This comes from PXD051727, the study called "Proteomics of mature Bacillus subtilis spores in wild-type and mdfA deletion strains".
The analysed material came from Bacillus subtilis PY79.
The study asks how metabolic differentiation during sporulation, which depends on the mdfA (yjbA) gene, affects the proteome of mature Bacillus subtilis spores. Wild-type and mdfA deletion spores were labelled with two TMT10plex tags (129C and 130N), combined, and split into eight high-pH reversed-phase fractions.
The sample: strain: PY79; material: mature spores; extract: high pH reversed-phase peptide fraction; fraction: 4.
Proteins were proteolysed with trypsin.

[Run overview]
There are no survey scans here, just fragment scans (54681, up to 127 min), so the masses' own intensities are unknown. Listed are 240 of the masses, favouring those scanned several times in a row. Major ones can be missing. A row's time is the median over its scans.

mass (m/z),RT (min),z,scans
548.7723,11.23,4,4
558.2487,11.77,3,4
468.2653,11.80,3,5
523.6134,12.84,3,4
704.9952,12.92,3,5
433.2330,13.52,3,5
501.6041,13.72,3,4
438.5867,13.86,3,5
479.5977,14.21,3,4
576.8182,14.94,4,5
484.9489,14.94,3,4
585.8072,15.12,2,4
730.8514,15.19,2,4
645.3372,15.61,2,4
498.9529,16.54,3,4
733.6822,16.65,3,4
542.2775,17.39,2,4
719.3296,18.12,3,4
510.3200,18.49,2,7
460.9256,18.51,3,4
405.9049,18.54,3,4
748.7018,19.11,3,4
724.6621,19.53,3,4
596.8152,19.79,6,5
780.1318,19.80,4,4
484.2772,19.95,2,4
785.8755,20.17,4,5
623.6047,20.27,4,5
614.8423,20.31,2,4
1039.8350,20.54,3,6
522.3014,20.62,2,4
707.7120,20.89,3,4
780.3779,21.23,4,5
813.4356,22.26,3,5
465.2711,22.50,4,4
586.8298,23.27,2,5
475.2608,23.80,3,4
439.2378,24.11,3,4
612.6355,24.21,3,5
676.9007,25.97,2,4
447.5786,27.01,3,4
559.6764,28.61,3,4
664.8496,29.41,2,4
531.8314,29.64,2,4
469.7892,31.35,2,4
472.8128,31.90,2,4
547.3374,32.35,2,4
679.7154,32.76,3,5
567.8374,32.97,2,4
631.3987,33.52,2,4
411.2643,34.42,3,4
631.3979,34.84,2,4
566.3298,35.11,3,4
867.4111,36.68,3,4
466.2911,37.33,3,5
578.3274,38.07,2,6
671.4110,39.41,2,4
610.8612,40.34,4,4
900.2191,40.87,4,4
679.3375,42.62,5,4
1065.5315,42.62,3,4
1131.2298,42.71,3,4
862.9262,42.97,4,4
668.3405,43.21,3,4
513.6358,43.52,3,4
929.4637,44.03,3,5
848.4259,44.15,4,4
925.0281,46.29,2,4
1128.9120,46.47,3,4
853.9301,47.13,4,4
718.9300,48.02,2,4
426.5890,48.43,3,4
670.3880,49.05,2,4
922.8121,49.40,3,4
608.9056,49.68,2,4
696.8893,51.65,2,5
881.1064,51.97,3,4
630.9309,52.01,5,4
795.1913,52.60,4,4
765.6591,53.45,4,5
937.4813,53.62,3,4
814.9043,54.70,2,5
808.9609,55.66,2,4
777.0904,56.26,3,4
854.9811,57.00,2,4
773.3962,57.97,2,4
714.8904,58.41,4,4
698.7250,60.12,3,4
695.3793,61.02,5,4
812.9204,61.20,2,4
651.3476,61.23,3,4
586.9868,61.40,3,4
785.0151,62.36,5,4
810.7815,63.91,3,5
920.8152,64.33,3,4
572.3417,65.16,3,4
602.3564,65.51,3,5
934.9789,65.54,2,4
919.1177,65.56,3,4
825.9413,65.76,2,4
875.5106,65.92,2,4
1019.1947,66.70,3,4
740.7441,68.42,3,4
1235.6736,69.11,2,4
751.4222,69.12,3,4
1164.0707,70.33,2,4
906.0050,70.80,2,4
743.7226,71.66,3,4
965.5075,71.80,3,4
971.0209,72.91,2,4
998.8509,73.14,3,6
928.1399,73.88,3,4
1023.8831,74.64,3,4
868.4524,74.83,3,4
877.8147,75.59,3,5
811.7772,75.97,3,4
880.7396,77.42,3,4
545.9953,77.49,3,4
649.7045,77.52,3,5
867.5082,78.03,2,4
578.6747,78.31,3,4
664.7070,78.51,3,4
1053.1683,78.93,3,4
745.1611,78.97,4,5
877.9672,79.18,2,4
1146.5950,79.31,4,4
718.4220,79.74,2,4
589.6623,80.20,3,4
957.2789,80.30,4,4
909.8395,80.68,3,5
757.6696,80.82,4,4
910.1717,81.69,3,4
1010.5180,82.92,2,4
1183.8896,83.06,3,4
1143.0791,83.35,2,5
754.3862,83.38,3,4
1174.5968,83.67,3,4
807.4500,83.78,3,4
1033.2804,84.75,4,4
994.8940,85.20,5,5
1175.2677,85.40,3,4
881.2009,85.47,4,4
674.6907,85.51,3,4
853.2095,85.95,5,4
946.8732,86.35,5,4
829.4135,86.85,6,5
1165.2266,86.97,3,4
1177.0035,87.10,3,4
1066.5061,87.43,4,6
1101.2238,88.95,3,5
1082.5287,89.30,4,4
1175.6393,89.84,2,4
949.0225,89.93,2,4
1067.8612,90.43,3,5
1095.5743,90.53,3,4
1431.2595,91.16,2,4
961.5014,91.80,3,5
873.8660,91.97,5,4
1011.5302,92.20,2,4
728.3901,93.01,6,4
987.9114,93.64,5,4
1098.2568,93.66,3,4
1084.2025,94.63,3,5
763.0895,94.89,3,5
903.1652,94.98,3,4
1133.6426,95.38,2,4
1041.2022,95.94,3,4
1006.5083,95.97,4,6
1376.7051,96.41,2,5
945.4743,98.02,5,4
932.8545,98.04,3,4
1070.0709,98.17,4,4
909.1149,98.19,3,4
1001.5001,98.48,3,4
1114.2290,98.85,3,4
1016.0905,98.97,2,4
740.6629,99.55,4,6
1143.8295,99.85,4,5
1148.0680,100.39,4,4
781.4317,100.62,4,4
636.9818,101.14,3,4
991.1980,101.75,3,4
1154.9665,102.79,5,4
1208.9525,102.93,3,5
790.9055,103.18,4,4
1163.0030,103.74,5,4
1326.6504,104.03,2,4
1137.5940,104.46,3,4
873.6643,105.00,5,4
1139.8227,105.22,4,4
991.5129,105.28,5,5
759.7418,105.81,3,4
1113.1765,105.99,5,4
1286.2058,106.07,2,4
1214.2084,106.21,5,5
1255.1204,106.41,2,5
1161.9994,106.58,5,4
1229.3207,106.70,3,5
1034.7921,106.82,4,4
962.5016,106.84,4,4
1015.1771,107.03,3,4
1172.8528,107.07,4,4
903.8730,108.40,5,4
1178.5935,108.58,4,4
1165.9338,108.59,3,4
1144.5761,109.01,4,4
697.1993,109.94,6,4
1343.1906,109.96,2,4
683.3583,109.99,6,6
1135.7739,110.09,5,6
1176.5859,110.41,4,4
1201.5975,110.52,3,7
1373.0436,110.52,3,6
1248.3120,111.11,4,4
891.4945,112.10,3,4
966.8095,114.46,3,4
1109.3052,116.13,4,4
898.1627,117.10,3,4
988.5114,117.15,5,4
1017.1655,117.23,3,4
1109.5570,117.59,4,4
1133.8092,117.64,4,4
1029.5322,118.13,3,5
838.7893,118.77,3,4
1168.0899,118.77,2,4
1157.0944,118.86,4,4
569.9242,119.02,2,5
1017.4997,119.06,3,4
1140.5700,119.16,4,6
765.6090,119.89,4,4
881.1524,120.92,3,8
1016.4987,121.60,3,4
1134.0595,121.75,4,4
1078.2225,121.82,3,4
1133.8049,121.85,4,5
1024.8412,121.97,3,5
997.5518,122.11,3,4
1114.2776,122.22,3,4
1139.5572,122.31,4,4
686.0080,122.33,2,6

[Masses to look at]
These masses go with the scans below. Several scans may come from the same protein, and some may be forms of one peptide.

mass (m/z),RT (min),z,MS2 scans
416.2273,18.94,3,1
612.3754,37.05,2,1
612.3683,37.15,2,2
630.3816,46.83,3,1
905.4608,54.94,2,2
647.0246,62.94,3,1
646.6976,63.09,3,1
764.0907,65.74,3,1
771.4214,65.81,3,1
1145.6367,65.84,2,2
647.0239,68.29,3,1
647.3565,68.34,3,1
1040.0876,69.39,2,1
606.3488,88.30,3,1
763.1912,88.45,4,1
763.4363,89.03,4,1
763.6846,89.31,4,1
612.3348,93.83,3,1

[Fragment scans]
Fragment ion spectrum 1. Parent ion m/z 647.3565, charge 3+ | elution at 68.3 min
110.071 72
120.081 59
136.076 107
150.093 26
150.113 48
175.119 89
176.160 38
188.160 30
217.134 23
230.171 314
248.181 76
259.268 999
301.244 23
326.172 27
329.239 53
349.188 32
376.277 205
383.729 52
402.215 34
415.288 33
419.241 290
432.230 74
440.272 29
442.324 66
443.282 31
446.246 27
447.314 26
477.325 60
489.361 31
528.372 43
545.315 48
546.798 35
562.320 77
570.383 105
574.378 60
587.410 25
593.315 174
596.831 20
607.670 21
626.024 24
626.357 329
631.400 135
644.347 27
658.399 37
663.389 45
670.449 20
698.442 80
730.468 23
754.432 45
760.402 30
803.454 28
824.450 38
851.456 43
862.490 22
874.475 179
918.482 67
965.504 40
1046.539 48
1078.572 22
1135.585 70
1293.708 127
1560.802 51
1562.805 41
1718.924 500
Ion assignments:
mz,ion
376.277,y1 +K[TMT6plex]
477.325,y2 +T
574.378,y3 +P
631.400,y4 +G
730.468,y5 +V
446.246,b2 +[TMT6plex]-ES
593.315,b3 +F
803.454,b5 +PL
918.482,b6 +N[Deamidated]
1046.539,b7 +Q
120.081,imm(F)
136.076,imm(Y)
230.171,tag ion
Assignment: [TMT6plex]-ESFPLN[Deamidated]QYVGPTK[TMT6plex] at M+1 - 0.90
Source protein: Pyridoxine kinase (pdxK, P39610)

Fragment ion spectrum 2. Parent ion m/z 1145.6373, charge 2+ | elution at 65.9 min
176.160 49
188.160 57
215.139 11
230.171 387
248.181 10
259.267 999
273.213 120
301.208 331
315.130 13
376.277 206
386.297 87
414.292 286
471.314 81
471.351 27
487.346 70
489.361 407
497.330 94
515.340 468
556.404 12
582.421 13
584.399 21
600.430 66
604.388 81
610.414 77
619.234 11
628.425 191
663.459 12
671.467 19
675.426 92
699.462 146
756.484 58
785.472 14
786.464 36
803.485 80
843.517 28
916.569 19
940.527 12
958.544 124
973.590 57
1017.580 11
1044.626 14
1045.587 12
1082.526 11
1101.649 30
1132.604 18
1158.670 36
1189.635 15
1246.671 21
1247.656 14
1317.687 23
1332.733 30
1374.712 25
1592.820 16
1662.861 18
Ion assignments:
mz,ion
376.277,y1 +K[TMT6plex]
489.361,y2 +L
604.388,y3 +D
675.426,y4 +A
803.485,y5 +Q
916.569,y6 +I
973.590,y7 +G
1044.626,y8 +A
1101.649,y9 +G
1158.670,y10 +G
1332.733,y12 +SS
1662.861,y16
301.208,b1 +[TMT6plex]-A
414.292,b2 +L
515.340,b3 +T
628.425,b4 +I
699.462,b5 +A
756.484,b6 +G
843.517,b7 +S
958.544,b8 +D
1132.604,b10 +SS
1189.635,b11 +G
1317.687,b13 +GA
1374.712,b14 +G
471.351,y2-H2O
785.472,y5-H2O
786.464,y5-NH3
497.330,b3-H2O
610.414,b4-H2O
940.527,b8-H2O
273.213,a1
386.297,a2
487.346,a3
600.430,a4
671.467,a5
215.139,internal LT
315.130,internal QAD
230.171,tag ion
Assignment: [TMT6plex]-ALTIAGSDSSGGAGIQADLK[TMT6plex] - 0.99
Source protein: Pyridoxine kinase (pdxK, P39610)

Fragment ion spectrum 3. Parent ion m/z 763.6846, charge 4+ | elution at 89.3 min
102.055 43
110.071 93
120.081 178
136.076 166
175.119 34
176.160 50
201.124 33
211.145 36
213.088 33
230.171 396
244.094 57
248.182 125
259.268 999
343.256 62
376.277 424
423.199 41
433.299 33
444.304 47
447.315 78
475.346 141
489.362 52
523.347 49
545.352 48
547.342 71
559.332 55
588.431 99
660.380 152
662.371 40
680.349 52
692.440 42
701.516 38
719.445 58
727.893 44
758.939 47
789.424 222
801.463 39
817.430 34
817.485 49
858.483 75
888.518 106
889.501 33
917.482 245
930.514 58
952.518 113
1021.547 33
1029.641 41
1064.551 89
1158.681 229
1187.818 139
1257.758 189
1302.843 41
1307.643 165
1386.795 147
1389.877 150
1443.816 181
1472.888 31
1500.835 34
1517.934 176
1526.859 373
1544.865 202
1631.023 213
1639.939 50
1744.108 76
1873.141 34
Ion assignments:
mz,ion
376.277,y1 +K[TMT6plex]
475.346,y2 +V
588.431,y3 +I
701.516,y4 +I
1187.818,y6 +K[TMT6plex]E
1302.843,y7 +D
1389.877,y8 +S
1517.934,y9 +Q
1631.023,y10 +I
1744.108,y11 +L
1873.141,y12 +E
343.256,b1 +[TMT6plex]-I
444.304,b2 +T
545.352,b3 +T
660.380,b4 +N[Deamidated]
789.424,b5 +E
917.482,b6 +Q
1064.551,b7 +F
1307.643,b9 +NE
758.939,precursor-H2O++++
102.055,imm(E)
120.081,imm(F)
230.171,tag ion
Assignment: [TMT6plex]-ITTN[Deamidated]EQFNELIQSDK[TMT6plex]EIIVK[TMT6plex] at M+1 - 0.90
Source protein: Thioredoxin-like protein YdbP (ydbP, P96611)

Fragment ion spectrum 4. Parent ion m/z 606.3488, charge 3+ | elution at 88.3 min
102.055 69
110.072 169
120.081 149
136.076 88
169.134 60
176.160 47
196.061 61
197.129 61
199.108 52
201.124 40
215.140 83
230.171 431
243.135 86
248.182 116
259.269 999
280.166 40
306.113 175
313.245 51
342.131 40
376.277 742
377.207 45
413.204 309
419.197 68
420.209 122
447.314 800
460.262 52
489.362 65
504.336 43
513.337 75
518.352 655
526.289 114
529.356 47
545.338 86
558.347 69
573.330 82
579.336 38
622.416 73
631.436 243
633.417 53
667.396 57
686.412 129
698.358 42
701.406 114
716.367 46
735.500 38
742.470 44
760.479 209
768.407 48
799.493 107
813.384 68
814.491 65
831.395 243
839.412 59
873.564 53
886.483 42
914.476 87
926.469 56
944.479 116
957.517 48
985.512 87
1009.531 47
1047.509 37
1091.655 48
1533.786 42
Ion assignments:
mz,ion
376.277,y1 +K[TMT6plex]
447.314,y2 +A
518.352,y3 +A
631.436,y4 +L
760.479,y5 +E
873.564,y6 +I
306.113,b3 +TGM[Oxidation]
419.197,b4 +L
716.367,b7 +PTV
831.395,b8 +D
944.479,b9 +I
742.470,y5-H2O
698.358,b7-H2O
813.384,b8-H2O
926.469,b9-H2O
199.108,internal PT
201.124,internal TV
215.140,internal IE-CO
243.135,internal IE
413.204,internal PTVD
526.289,internal PTVDI
102.055,imm(E)
230.171,tag ion
Assignment: TGM[Oxidation]LPTVDIIELAAK[TMT6plex] - 0.99
Source protein: Pyridoxine kinase (pdxK, P39610)

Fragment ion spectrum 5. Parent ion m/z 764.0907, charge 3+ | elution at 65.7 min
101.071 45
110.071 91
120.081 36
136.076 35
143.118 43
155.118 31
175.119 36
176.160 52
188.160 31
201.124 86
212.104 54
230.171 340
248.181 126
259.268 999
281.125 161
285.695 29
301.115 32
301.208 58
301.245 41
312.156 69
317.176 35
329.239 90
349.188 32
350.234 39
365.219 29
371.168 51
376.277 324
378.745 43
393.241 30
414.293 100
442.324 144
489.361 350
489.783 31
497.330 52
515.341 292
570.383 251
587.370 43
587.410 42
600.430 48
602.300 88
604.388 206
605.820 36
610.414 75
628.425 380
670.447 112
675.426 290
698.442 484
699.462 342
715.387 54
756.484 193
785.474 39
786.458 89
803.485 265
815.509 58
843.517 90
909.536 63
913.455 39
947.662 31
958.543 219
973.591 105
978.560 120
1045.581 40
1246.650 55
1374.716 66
The same neutral mass as scan 2, in a different charge state and at about the same time. Recurring here: that scan's b8, b14, y1, y2, y3, y4, y5 and y7.
Ion assignments:
mz,ion
376.277,y1 +K[TMT6plex]
489.361,y2 +L
604.388,y3 +D
675.426,y4 +A
803.485,y5 +Q
973.591,y7 +GI
301.208,b1 +[TMT6plex]-A
414.293,b2 +L
515.341,b3 +T
628.425,b4 +I
699.462,b5 +A
756.484,b6 +G
843.517,b7 +S
958.543,b8 +D
1045.581,b9 +S
1246.650,b12 +SGG
1374.716,b14 +AG
785.474,y5-H2O
786.458,y5-NH3
393.241,y5-H2O++
497.330,b3-H2O
610.414,b4-H2O
600.430,a4
101.071,imm(Q)
230.171,tag ion
Assignment: [TMT6plex]-ALTIAGSDSSGGAGIQADLK[TMT6plex] - 0.99
Source protein: Pyridoxine kinase (pdxK, P39610)

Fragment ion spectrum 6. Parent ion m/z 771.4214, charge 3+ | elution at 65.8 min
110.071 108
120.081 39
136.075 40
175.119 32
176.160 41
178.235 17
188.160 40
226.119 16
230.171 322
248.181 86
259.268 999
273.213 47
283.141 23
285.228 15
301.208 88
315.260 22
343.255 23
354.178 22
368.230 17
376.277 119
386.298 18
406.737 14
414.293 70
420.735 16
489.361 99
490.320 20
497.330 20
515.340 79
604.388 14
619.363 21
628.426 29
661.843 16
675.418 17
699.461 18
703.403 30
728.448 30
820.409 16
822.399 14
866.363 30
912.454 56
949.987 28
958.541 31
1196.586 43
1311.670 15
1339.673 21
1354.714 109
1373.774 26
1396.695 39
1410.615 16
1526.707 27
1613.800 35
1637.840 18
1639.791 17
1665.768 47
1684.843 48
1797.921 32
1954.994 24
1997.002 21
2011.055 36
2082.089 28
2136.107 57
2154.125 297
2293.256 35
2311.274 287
Ion assignments: -
Assignment: no peptide assigned

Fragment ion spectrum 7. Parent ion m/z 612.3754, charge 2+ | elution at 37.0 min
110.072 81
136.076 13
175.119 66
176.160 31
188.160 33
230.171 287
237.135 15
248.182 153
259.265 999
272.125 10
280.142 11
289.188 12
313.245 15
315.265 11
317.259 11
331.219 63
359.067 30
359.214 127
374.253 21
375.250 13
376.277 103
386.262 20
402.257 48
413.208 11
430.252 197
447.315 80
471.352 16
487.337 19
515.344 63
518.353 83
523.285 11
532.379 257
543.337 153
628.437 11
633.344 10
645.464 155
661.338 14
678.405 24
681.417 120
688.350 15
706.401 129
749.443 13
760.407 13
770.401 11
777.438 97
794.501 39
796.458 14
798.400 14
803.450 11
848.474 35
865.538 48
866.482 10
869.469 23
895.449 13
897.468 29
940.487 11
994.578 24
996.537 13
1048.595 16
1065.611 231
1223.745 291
Ion assignments:
mz,ion
376.277,y1 +K[TMT6plex]
447.315,y2 +A
518.353,y3 +A
681.417,y4 +Y
794.501,y5 +I
865.538,y6 +A
359.214,b1 +[TMT6plex]-E
430.252,b2 +A
543.337,b3 +I
706.401,b4 +Y
777.438,b5 +A
848.474,b6 +A
331.219,a1
402.257,a2
515.344,a3
678.405,a4
749.443,a5
1223.745,precursor
136.076,imm(Y)
230.171,tag ion
Assignment: [TMT6plex]-EAIYAAK[TMT6plex] - 0.99
Source protein: Pyridoxine kinase (pdxK, P39610)

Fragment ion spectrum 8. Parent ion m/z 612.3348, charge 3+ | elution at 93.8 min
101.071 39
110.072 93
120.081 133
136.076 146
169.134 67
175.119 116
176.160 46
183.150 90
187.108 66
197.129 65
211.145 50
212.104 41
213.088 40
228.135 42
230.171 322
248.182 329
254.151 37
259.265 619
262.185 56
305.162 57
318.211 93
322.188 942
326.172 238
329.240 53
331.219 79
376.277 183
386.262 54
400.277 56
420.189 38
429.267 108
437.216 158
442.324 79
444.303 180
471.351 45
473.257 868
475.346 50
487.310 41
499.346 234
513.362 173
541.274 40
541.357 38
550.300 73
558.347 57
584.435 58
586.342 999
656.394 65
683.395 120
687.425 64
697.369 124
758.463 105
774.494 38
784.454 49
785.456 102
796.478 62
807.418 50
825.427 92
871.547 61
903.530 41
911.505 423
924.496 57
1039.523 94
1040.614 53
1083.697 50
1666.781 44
Ion assignments:
mz,ion
175.119,y1 +R
322.188,y2 +F
437.216,y3 +N[Deamidated]
550.300,y4 +I
697.369,y5 +F
825.427,y6 +Q
924.496,y7 +V
1039.523,y8 +D
473.257,b3 +[TMT6plex]-GAD
586.342,b4 +L
683.395,b5 +P
796.478,b6 +I
911.505,b7 +D
305.162,y2-NH3
420.189,y3-NH3
558.347,a4
183.150,internal LP-CO
211.145,internal LP
228.135,internal VQ
326.172,internal DLP
101.071,imm(Q)
120.081,imm(F)
230.171,tag ion
Assignment: [TMT6plex]-GADLPIDVQFIN[Deamidated]FR - 0.99
Source protein: Nucleotide-binding protein BSU11020 (yitK, O06746)

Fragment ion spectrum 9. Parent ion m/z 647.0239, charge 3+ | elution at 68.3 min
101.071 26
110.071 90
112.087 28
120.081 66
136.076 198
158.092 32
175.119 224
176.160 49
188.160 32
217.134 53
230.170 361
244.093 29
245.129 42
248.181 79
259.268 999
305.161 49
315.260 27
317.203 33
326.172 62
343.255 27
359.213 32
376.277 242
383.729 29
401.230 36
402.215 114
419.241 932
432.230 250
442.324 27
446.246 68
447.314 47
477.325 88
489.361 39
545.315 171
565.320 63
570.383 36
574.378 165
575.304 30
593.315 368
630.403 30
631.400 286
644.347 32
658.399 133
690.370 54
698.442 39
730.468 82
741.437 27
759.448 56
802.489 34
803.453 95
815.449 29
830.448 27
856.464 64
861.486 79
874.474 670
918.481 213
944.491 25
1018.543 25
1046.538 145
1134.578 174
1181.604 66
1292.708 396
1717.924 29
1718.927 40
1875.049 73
Ion assignments:
mz,ion
376.277,y1 +K[TMT6plex]
477.325,y2 +T
574.378,y3 +P
631.400,y4 +G
730.468,y5 +V
359.213,b1 +[TMT6plex]-E
446.246,b2 +S
593.315,b3 +F
690.370,b4 +P
803.453,b5 +L
918.481,b6 +N[Deamidated]
1046.538,b7 +Q
575.304,b3-H2O
565.320,a3
1018.543,a7
326.172,internal PLN[Deamidated]
101.071,imm(Q)
120.081,imm(F)
136.076,imm(Y)
230.170,tag ion
Assignment: [TMT6plex]-ESFPLN[Deamidated]QYVGPTK[TMT6plex] - 0.99
Source protein: Pyridoxine kinase (pdxK, P39610)

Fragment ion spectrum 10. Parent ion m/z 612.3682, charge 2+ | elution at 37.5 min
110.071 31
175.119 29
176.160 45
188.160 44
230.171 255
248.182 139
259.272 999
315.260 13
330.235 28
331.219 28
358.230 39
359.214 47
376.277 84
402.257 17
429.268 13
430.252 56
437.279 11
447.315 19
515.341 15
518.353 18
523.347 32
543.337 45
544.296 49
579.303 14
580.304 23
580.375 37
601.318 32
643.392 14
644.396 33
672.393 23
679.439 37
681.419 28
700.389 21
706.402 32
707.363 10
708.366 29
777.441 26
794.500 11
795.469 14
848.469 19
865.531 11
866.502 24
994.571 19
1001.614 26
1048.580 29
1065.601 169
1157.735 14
The same precursor as scan 7 and at about the same time. Shared peaks include scan 7's b5, b6, y1, y2, y3, y4, y5 and y6.
Ion assignments:
mz,ion
376.277,y1 +K[TMT6plex]
447.315,y2 +A
518.353,y3 +A
681.419,y4 +Y
794.500,y5 +I
865.531,y6 +A
359.214,b1 +[TMT6plex]-E
430.252,b2 +A
543.337,b3 +I
706.402,b4 +Y
777.441,b5 +A
848.469,b6 +A
331.219,a1
402.257,a2
515.341,a3
230.171,tag ion
Assignment: [TMT6plex]-EAIYAAK[TMT6plex] - 0.90
Source protein: Pyridoxine kinase (pdxK, P39610)
Probable second peptide in the scan: [TMT6plex]-QADGVFK[TMT6plex]/2 at m/z 611.86, with b2 429.268, y2 523.347, b3 544.296, b4 601.318, y4 679.439, b5 700.389

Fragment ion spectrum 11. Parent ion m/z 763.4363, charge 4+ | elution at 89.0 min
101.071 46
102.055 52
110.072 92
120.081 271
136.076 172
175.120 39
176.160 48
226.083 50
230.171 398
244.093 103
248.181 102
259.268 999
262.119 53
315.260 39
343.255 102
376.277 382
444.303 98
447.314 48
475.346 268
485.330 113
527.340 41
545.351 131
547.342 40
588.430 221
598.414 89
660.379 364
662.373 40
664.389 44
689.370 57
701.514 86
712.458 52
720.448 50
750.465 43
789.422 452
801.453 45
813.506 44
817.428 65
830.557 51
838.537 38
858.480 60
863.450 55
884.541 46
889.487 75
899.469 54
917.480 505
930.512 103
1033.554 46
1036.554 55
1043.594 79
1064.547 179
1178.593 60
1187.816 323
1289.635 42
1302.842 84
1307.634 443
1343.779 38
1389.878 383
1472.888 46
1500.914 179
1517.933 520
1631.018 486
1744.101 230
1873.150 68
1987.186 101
Ion assignments:
mz,ion
376.277,y1 +K[TMT6plex]
475.346,y2 +V
588.430,y3 +I
701.514,y4 +I
830.557,y5 +E
1187.816,y6 +K[TMT6plex]
1302.842,y7 +D
1389.878,y8 +S
1517.933,y9 +Q
1631.018,y10 +I
1744.101,y11 +L
1873.150,y12 +E
1987.186,y13 +N
343.255,b1 +[TMT6plex]-I
444.303,b2 +T
545.351,b3 +T
660.379,b4 +N[Deamidated]
789.422,b5 +E
917.480,b6 +Q
1064.547,b7 +F
1178.593,b8 +N
1307.634,b9 +E
1500.914,y9-NH3
750.465,y9-H2O++
527.340,b3-H2O
899.469,b6-H2O
1289.635,b9-H2O
315.260,a1
889.487,a6
1036.554,a7
226.083,internal NE-H2O
244.093,internal NE
262.119,internal FN
689.370,internal SDK[TMT6plex]E
101.071,imm(Q)
102.055,imm(E)
120.081,imm(F)
230.171,tag ion
Assignment: [TMT6plex]-ITTN[Deamidated]EQFNELIQSDK[TMT6plex]EIIVK[TMT6plex] - 0.99
Source protein: Thioredoxin-like protein YdbP (ydbP, P96611)

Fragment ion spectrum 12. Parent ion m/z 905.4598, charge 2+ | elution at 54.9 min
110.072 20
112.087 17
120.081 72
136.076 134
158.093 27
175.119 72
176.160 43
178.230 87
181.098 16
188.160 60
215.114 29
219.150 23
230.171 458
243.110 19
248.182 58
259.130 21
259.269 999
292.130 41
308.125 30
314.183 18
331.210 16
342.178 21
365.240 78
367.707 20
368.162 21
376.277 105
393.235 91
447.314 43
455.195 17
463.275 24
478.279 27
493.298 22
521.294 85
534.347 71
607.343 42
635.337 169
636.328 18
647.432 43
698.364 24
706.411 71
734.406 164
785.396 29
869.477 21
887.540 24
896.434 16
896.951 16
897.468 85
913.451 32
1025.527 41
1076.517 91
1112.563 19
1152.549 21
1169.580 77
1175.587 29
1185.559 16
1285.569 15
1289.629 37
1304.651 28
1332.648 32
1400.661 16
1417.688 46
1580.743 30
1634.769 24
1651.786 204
Ion assignments:
mz,ion
175.119,y1 +R
331.210,y3 +VG
478.279,y4 +F
698.364,y6 +GY
785.396,y7 +S
913.451,y8 +Q
1076.517,y9 +Y
1175.587,y10 +V
1289.629,y11 +N
1417.688,y12 +Q
393.235,b1 +[TMT6plex]-Y
521.294,b2 +Q
635.337,b3 +N
734.406,b4 +V
897.468,b5 +Y
1025.527,b6 +Q
1112.563,b7 +S
1169.580,b8 +G
1332.648,b9 +Y
158.093,y1-NH3
215.114,y2-NH3
314.183,y3-NH3
896.434,y8-NH3
1400.661,y12-NH3
1152.549,b8-NH3
365.240,a1
493.298,a2
607.343,a3
706.411,a4
869.477,a5
1304.651,a9
896.951,precursor-NH3++
308.125,internal SGY
342.178,internal QNV
368.162,internal GYF
455.195,internal SGYF
112.087,imm(R-NH3)
120.081,imm(F)
136.076,imm(Y)
230.171,tag ion
Assignment: [TMT6plex]-YQNVYQSGYFVGR - 0.99
Source protein: Sucrose-6-phosphate hydrolase (sacA, P07819)

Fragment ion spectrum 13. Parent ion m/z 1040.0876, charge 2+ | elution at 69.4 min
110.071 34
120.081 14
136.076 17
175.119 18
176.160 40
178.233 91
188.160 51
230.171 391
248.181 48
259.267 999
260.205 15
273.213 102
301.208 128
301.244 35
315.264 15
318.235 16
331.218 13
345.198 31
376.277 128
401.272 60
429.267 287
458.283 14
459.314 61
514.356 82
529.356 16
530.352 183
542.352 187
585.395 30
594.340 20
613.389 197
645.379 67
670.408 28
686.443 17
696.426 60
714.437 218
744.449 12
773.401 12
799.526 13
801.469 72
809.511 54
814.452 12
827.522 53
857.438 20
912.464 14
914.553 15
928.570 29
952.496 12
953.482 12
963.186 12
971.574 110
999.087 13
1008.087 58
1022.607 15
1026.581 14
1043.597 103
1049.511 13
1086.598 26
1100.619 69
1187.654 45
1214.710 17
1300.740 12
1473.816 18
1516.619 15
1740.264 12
Ion assignments:
mz,ion
376.277,y1 +K[TMT6plex]
301.208,b1 +[TMT6plex]-A
429.267,b2 +Q
542.352,b3 +L
613.389,b4 +A
714.437,b5 +T
827.522,b6 +I
928.570,b7 +T
1043.597,b8 +D
1100.619,b9 +G
459.314,y2-CH4SO
530.352,y3-CH4SO
645.379,y4-CH4SO
744.449,y5-CH4SO
801.469,y6-CH4SO
914.553,y7-CH4SO
971.574,y8-CH4SO
1086.598,y9-CH4SO
1187.654,y10-CH4SO
1300.740,y11-CH4SO
696.426,b5-H2O
809.511,b6-H2O
273.213,a1
401.272,a2
514.356,a3
585.395,a4
686.443,a5
799.526,a6
230.171,tag ion
Assignment: [TMT6plex]-AQLATITDGIGVDAM[Oxidation]K[TMT6plex] at M+1 - 0.99
Source protein: Pyridoxine kinase (pdxK, P39610)

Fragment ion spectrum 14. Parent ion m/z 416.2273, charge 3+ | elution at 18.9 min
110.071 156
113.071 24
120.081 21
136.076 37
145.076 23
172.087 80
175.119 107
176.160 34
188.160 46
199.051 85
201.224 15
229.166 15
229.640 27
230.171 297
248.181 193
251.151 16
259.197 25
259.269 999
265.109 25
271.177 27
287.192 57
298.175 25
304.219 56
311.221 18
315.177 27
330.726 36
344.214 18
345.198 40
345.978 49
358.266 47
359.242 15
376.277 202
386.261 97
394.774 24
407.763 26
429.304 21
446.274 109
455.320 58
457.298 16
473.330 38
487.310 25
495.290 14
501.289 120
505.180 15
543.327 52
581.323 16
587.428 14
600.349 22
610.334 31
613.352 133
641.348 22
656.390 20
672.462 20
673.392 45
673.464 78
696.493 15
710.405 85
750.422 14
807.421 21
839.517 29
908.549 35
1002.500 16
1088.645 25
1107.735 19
Ion assignments: -
Assignment: unidentified

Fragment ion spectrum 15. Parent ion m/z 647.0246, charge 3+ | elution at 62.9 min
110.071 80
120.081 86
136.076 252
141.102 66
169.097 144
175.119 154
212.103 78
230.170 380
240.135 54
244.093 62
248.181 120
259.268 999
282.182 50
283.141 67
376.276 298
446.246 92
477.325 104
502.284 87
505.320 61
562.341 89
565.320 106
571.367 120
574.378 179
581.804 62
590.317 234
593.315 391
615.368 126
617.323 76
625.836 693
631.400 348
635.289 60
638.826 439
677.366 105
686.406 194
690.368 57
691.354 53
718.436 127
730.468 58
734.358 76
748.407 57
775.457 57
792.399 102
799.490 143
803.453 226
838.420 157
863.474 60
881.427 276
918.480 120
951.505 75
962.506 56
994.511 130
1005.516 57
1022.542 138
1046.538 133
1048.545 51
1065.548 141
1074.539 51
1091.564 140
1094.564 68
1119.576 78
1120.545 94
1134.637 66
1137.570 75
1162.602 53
The same precursor as scan 9, but 5 min earlier. The peaks in common include scan 9's b5, b6, b7, y1, y2, y3, y4 and y5.
Ion assignments:
mz,ion
376.276,y1 +K[TMT6plex]
477.325,y2 +T
574.378,y3 +P
631.400,y4 +G
730.468,y5 +V
446.246,b2 +[TMT6plex]-ES
593.315,b3 +F
690.368,b4 +P
803.453,b5 +L
918.480,b6 +N[Deamidated]
1046.538,b7 +Q
565.320,a3
775.457,a5
120.081,imm(F)
136.076,imm(Y)
230.170,tag ion
Assignment: [TMT6plex]-ESFPLN[Deamidated]QYVGPTK[TMT6plex] - 0.95
Source protein: Pyridoxine kinase (pdxK, P39610)

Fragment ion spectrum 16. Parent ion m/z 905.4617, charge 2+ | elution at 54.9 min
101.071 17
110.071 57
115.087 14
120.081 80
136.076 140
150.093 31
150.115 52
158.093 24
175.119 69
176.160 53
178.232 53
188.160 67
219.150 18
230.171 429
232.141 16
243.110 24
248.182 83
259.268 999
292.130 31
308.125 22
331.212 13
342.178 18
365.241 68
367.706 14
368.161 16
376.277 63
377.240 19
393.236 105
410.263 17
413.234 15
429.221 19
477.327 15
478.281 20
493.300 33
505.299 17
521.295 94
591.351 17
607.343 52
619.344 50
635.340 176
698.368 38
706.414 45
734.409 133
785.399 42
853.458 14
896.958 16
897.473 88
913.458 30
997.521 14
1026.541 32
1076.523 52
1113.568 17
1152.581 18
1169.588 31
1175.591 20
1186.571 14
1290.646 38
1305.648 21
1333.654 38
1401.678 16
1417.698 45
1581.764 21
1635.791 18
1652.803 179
The same precursor as scan 12 and at about the same time. Recurring here: scan 12's y3, y4, y6, y7, y8, y9, y10 and y12.
Ion assignments:
mz,ion
175.119,y1 +R
232.141,y2 +G
331.212,y3 +V
478.281,y4 +F
698.368,y6 +GY
785.399,y7 +S
913.458,y8 +Q
1076.523,y9 +Y
1175.591,y10 +V
1417.698,y12 +QN
393.236,b1 +[TMT6plex]-Y
521.295,b2 +Q
635.340,b3 +N
734.409,b4 +V
897.473,b5 +Y
1169.588,b8 +QSG
158.093,y1-NH3
365.241,a1
493.300,a2
607.343,a3
706.414,a4
896.958,precursor-NH3++
308.125,internal SGY
342.178,internal QNV
368.161,internal GYF
101.071,imm(Q)
120.081,imm(F)
136.076,imm(Y)
230.171,tag ion
Assignment: [TMT6plex]-YQNVYQSGYFVGR - 0.99
Source protein: Sucrose-6-phosphate hydrolase (sacA, P07819)

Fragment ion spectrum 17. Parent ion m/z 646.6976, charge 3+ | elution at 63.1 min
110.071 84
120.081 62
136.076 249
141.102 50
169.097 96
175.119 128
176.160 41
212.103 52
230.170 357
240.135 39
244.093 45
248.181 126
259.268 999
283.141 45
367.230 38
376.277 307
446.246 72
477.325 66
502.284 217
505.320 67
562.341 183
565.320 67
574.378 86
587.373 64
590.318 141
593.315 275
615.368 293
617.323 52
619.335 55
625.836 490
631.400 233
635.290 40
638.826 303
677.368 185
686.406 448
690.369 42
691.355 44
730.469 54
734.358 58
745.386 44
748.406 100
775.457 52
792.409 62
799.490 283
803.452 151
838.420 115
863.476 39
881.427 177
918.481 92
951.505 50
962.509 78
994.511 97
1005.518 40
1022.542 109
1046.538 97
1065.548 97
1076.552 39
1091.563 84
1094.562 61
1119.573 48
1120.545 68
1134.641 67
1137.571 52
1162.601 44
Compared with scan 9, the neutral mass is about 0.98 Da lighter. Shared peaks include that scan's b3, b4, b5, y1, y2, y3, y4 and y5.
Ion assignments:
mz,ion
376.277,y1 +K[TMT6plex]
477.325,y2 +T
574.378,y3 +P
631.400,y4 +G
730.469,y5 +V
446.246,b2 +[TMT6plex]-ES
593.315,b3 +F
690.369,b4 +P
803.452,b5 +L
565.320,a3
775.457,a5
120.081,imm(F)
136.076,imm(Y)
230.170,tag ion
Assignment: [TMT6plex]-ESFPLNQYVGPTK[TMT6plex] - 0.99
Source protein: Pyridoxine kinase (pdxK, P39610)
Probable second peptide in the scan: [TMT6plex]-SANIALINYADGEK[TMT6plex]/3 at m/z 646.36, with b3 502.284, y2 505.320, y3 562.341, b4 615.368, y4 677.368, b5 686.406, y5 748.406, b6 799.490

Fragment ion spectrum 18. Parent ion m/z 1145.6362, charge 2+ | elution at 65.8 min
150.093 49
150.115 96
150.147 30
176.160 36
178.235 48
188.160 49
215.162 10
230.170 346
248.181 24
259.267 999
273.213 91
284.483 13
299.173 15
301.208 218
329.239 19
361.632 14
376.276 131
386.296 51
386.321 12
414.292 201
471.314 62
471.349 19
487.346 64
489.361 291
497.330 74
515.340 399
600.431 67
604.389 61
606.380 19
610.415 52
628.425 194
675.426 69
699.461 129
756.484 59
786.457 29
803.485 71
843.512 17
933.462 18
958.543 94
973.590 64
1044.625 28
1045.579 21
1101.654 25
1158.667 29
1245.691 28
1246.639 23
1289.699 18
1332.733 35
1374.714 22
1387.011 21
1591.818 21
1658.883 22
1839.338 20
The same precursor as scan 2 and at about the same time. Shared peaks include scan 2's y3, y4, y5, y7, y8, y9, y10 and y12.
Ion assignments:
mz,ion
376.276,y1 +K[TMT6plex]
489.361,y2 +L
604.389,y3 +D
675.426,y4 +A
803.485,y5 +Q
973.590,y7 +GI
1044.625,y8 +A
1101.654,y9 +G
1158.667,y10 +G
1245.691,y11 +S
1332.733,y12 +S
1591.818,y15 +GSD
301.208,b1 +[TMT6plex]-A
414.292,b2 +L
515.340,b3 +T
628.425,b4 +I
699.461,b5 +A
756.484,b6 +G
843.512,b7 +S
958.543,b8 +D
1045.579,b9 +S
1246.639,b12 +SGG
1374.714,b14 +AG
471.349,y2-H2O
786.457,y5-NH3
497.330,b3-H2O
610.415,b4-H2O
273.213,a1
386.296,a2
487.346,a3
600.431,a4
299.173,internal GIQ
230.170,tag ion
Assignment: [TMT6plex]-ALTIAGSDSSGGAGIQADLK[TMT6plex] - 0.99
Source protein: Pyridoxine kinase (pdxK, P39610)

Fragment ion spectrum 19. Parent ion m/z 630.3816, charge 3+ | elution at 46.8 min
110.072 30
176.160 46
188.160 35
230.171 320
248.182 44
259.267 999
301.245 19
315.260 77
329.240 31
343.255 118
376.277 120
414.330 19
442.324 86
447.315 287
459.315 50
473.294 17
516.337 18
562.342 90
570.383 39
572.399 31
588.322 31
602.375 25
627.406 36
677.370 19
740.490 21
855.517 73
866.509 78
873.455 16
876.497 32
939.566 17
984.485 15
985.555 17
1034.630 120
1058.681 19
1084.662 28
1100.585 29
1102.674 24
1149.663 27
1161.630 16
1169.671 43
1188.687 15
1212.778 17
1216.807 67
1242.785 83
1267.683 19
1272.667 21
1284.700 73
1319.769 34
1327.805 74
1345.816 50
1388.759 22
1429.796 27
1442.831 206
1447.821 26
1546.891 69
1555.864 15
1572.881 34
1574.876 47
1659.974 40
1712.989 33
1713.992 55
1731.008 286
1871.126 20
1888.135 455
Ion assignments:
mz,ion
376.277,y1 +K[TMT6plex]
447.315,y2 +A
562.342,y3 +N[Deamidated]
677.370,y4 +D
1034.630,y5 +K[TMT6plex]
1149.663,y6 +D
1319.769,y8 +GI
1447.821,y9 +Q
1546.891,y10 +V
343.255,b1 +[TMT6plex]-L
442.324,b2 +V
570.383,b3 +Q
627.406,b4 +G
740.490,b5 +I
855.517,b6 +D
1212.778,b7 +K[TMT6plex]
1327.805,b8 +D
1442.831,b9 +N[Deamidated]
315.260,a1
414.330,a2
588.322,internal DK[TMT6plex]D
230.171,tag ion
Assignment: [TMT6plex]-LVQGIDK[TMT6plex]DN[Deamidated]AK[TMT6plex] - 0.99
Source protein: Nucleotide-binding protein BSU11020 (yitK, O06746)

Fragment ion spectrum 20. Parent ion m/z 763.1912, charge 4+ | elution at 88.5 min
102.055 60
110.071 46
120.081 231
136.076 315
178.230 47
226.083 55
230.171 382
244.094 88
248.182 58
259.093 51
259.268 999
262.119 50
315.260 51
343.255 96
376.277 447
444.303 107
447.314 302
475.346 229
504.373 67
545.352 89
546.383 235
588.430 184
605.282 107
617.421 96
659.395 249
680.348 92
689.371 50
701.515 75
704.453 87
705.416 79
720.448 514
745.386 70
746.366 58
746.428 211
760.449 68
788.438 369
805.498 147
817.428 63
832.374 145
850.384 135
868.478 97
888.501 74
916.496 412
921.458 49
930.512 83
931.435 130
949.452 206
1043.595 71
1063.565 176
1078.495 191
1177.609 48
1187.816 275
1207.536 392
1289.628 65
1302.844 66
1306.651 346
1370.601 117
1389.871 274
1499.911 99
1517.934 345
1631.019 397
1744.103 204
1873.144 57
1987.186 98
Relative to scan 11, this peptide measures about 0.98 Da lighter. The peaks in common include scan 11's y6, y7, y8, y9, y10, y11, y12 and y13. Moved by the same mass: that scan's b4 to 659.395, b5 to 788.438, b6 to 916.496, b7 to 1063.565, b8 to 1177.609.
Ion assignments:
mz,ion
376.277,y1 +K[TMT6plex]
475.346,y2 +V
588.430,y3 +I
701.515,y4 +I
1187.816,y6 +K[TMT6plex]E
1302.844,y7 +D
1389.871,y8 +S
1517.934,y9 +Q
1631.019,y10 +I
1744.103,y11 +L
1873.144,y12 +E
1987.186,y13 +N
343.255,b1 +[TMT6plex]-I
444.303,b2 +T
545.352,b3 +T
659.395,b4 +N
788.438,b5 +E
916.496,b6 +Q
1063.565,b7 +F
1177.609,b8 +N
1306.651,b9 +E
1499.911,y9-H2O
1289.628,b9-NH3
315.260,a1
888.501,a6
226.083,internal NE-H2O
244.094,internal NE
262.119,internal FN
689.371,internal SDK[TMT6plex]E
102.055,imm(E)
120.081,imm(F)
230.171,tag ion
Assignment: [TMT6plex]-ITTNEQFNELIQSDK[TMT6plex]EIIVK[TMT6plex] - 0.99
Source protein: Thioredoxin-like protein YdbP (ydbP, P96611)

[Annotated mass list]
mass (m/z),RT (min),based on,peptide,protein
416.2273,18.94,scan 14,unlabelled,-
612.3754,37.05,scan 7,[TMT6plex]-EAIYAAK[TMT6plex],pdxK
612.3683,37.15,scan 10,[TMT6plex]-EAIYAAK[TMT6plex],pdxK
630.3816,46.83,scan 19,[TMT6plex]-LVQGIDK[TMT6plex]DN[Deamidated]AK[TMT6plex],yitK
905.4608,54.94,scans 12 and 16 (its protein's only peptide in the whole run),[TMT6plex]-YQNVYQSGYFVGR,sacA (rests on one peptide)
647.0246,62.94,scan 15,[TMT6plex]-ESFPLN[Deamidated]QYVGPTK[TMT6plex],pdxK
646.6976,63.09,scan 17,[TMT6plex]-ESFPLNQYVGPTK[TMT6plex],pdxK
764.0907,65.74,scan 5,[TMT6plex]-ALTIAGSDSSGGAGIQADLK[TMT6plex],pdxK
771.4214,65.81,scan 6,unlabelled,-
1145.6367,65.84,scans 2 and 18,[TMT6plex]-ALTIAGSDSSGGAGIQADLK[TMT6plex],pdxK
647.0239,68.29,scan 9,[TMT6plex]-ESFPLN[Deamidated]QYVGPTK[TMT6plex],pdxK
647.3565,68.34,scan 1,[TMT6plex]-ESFPLN[Deamidated]QYVGPTK[TMT6plex] at M+1,pdxK
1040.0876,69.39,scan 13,[TMT6plex]-AQLATITDGIGVDAM[Oxidation]K[TMT6plex] at M+1,pdxK
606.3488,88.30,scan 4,TGM[Oxidation]LPTVDIIELAAK[TMT6plex],pdxK
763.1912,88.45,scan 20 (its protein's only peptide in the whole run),[TMT6plex]-ITTNEQFNELIQSDK[TMT6plex]EIIVK[TMT6plex],ydbP (rests on one peptide)
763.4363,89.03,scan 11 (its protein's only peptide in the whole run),[TMT6plex]-ITTN[Deamidated]EQFNELIQSDK[TMT6plex]EIIVK[TMT6plex],ydbP (rests on one peptide)
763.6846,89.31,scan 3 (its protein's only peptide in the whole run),[TMT6plex]-ITTN[Deamidated]EQFNELIQSDK[TMT6plex]EIIVK[TMT6plex] at M+1,ydbP (rests on one peptide)
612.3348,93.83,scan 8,[TMT6plex]-GADLPIDVQFIN[Deamidated]FR,yitK

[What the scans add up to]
- Scans 1, 2, 4, 5, 7, 9, 10, 13, 15, 17 and 18: 5 peptides of Pyridoxine kinase (pdxK, P39610). These scans cover residues 6-25, 64-94, 234-240 and 249-261 of its 271 residues.
- Scans 8 and 19: 2 peptides of Nucleotide-binding protein BSU11020 (yitK, O06746). These scans cover residues 99-109 and 150-163 of its 163 residues.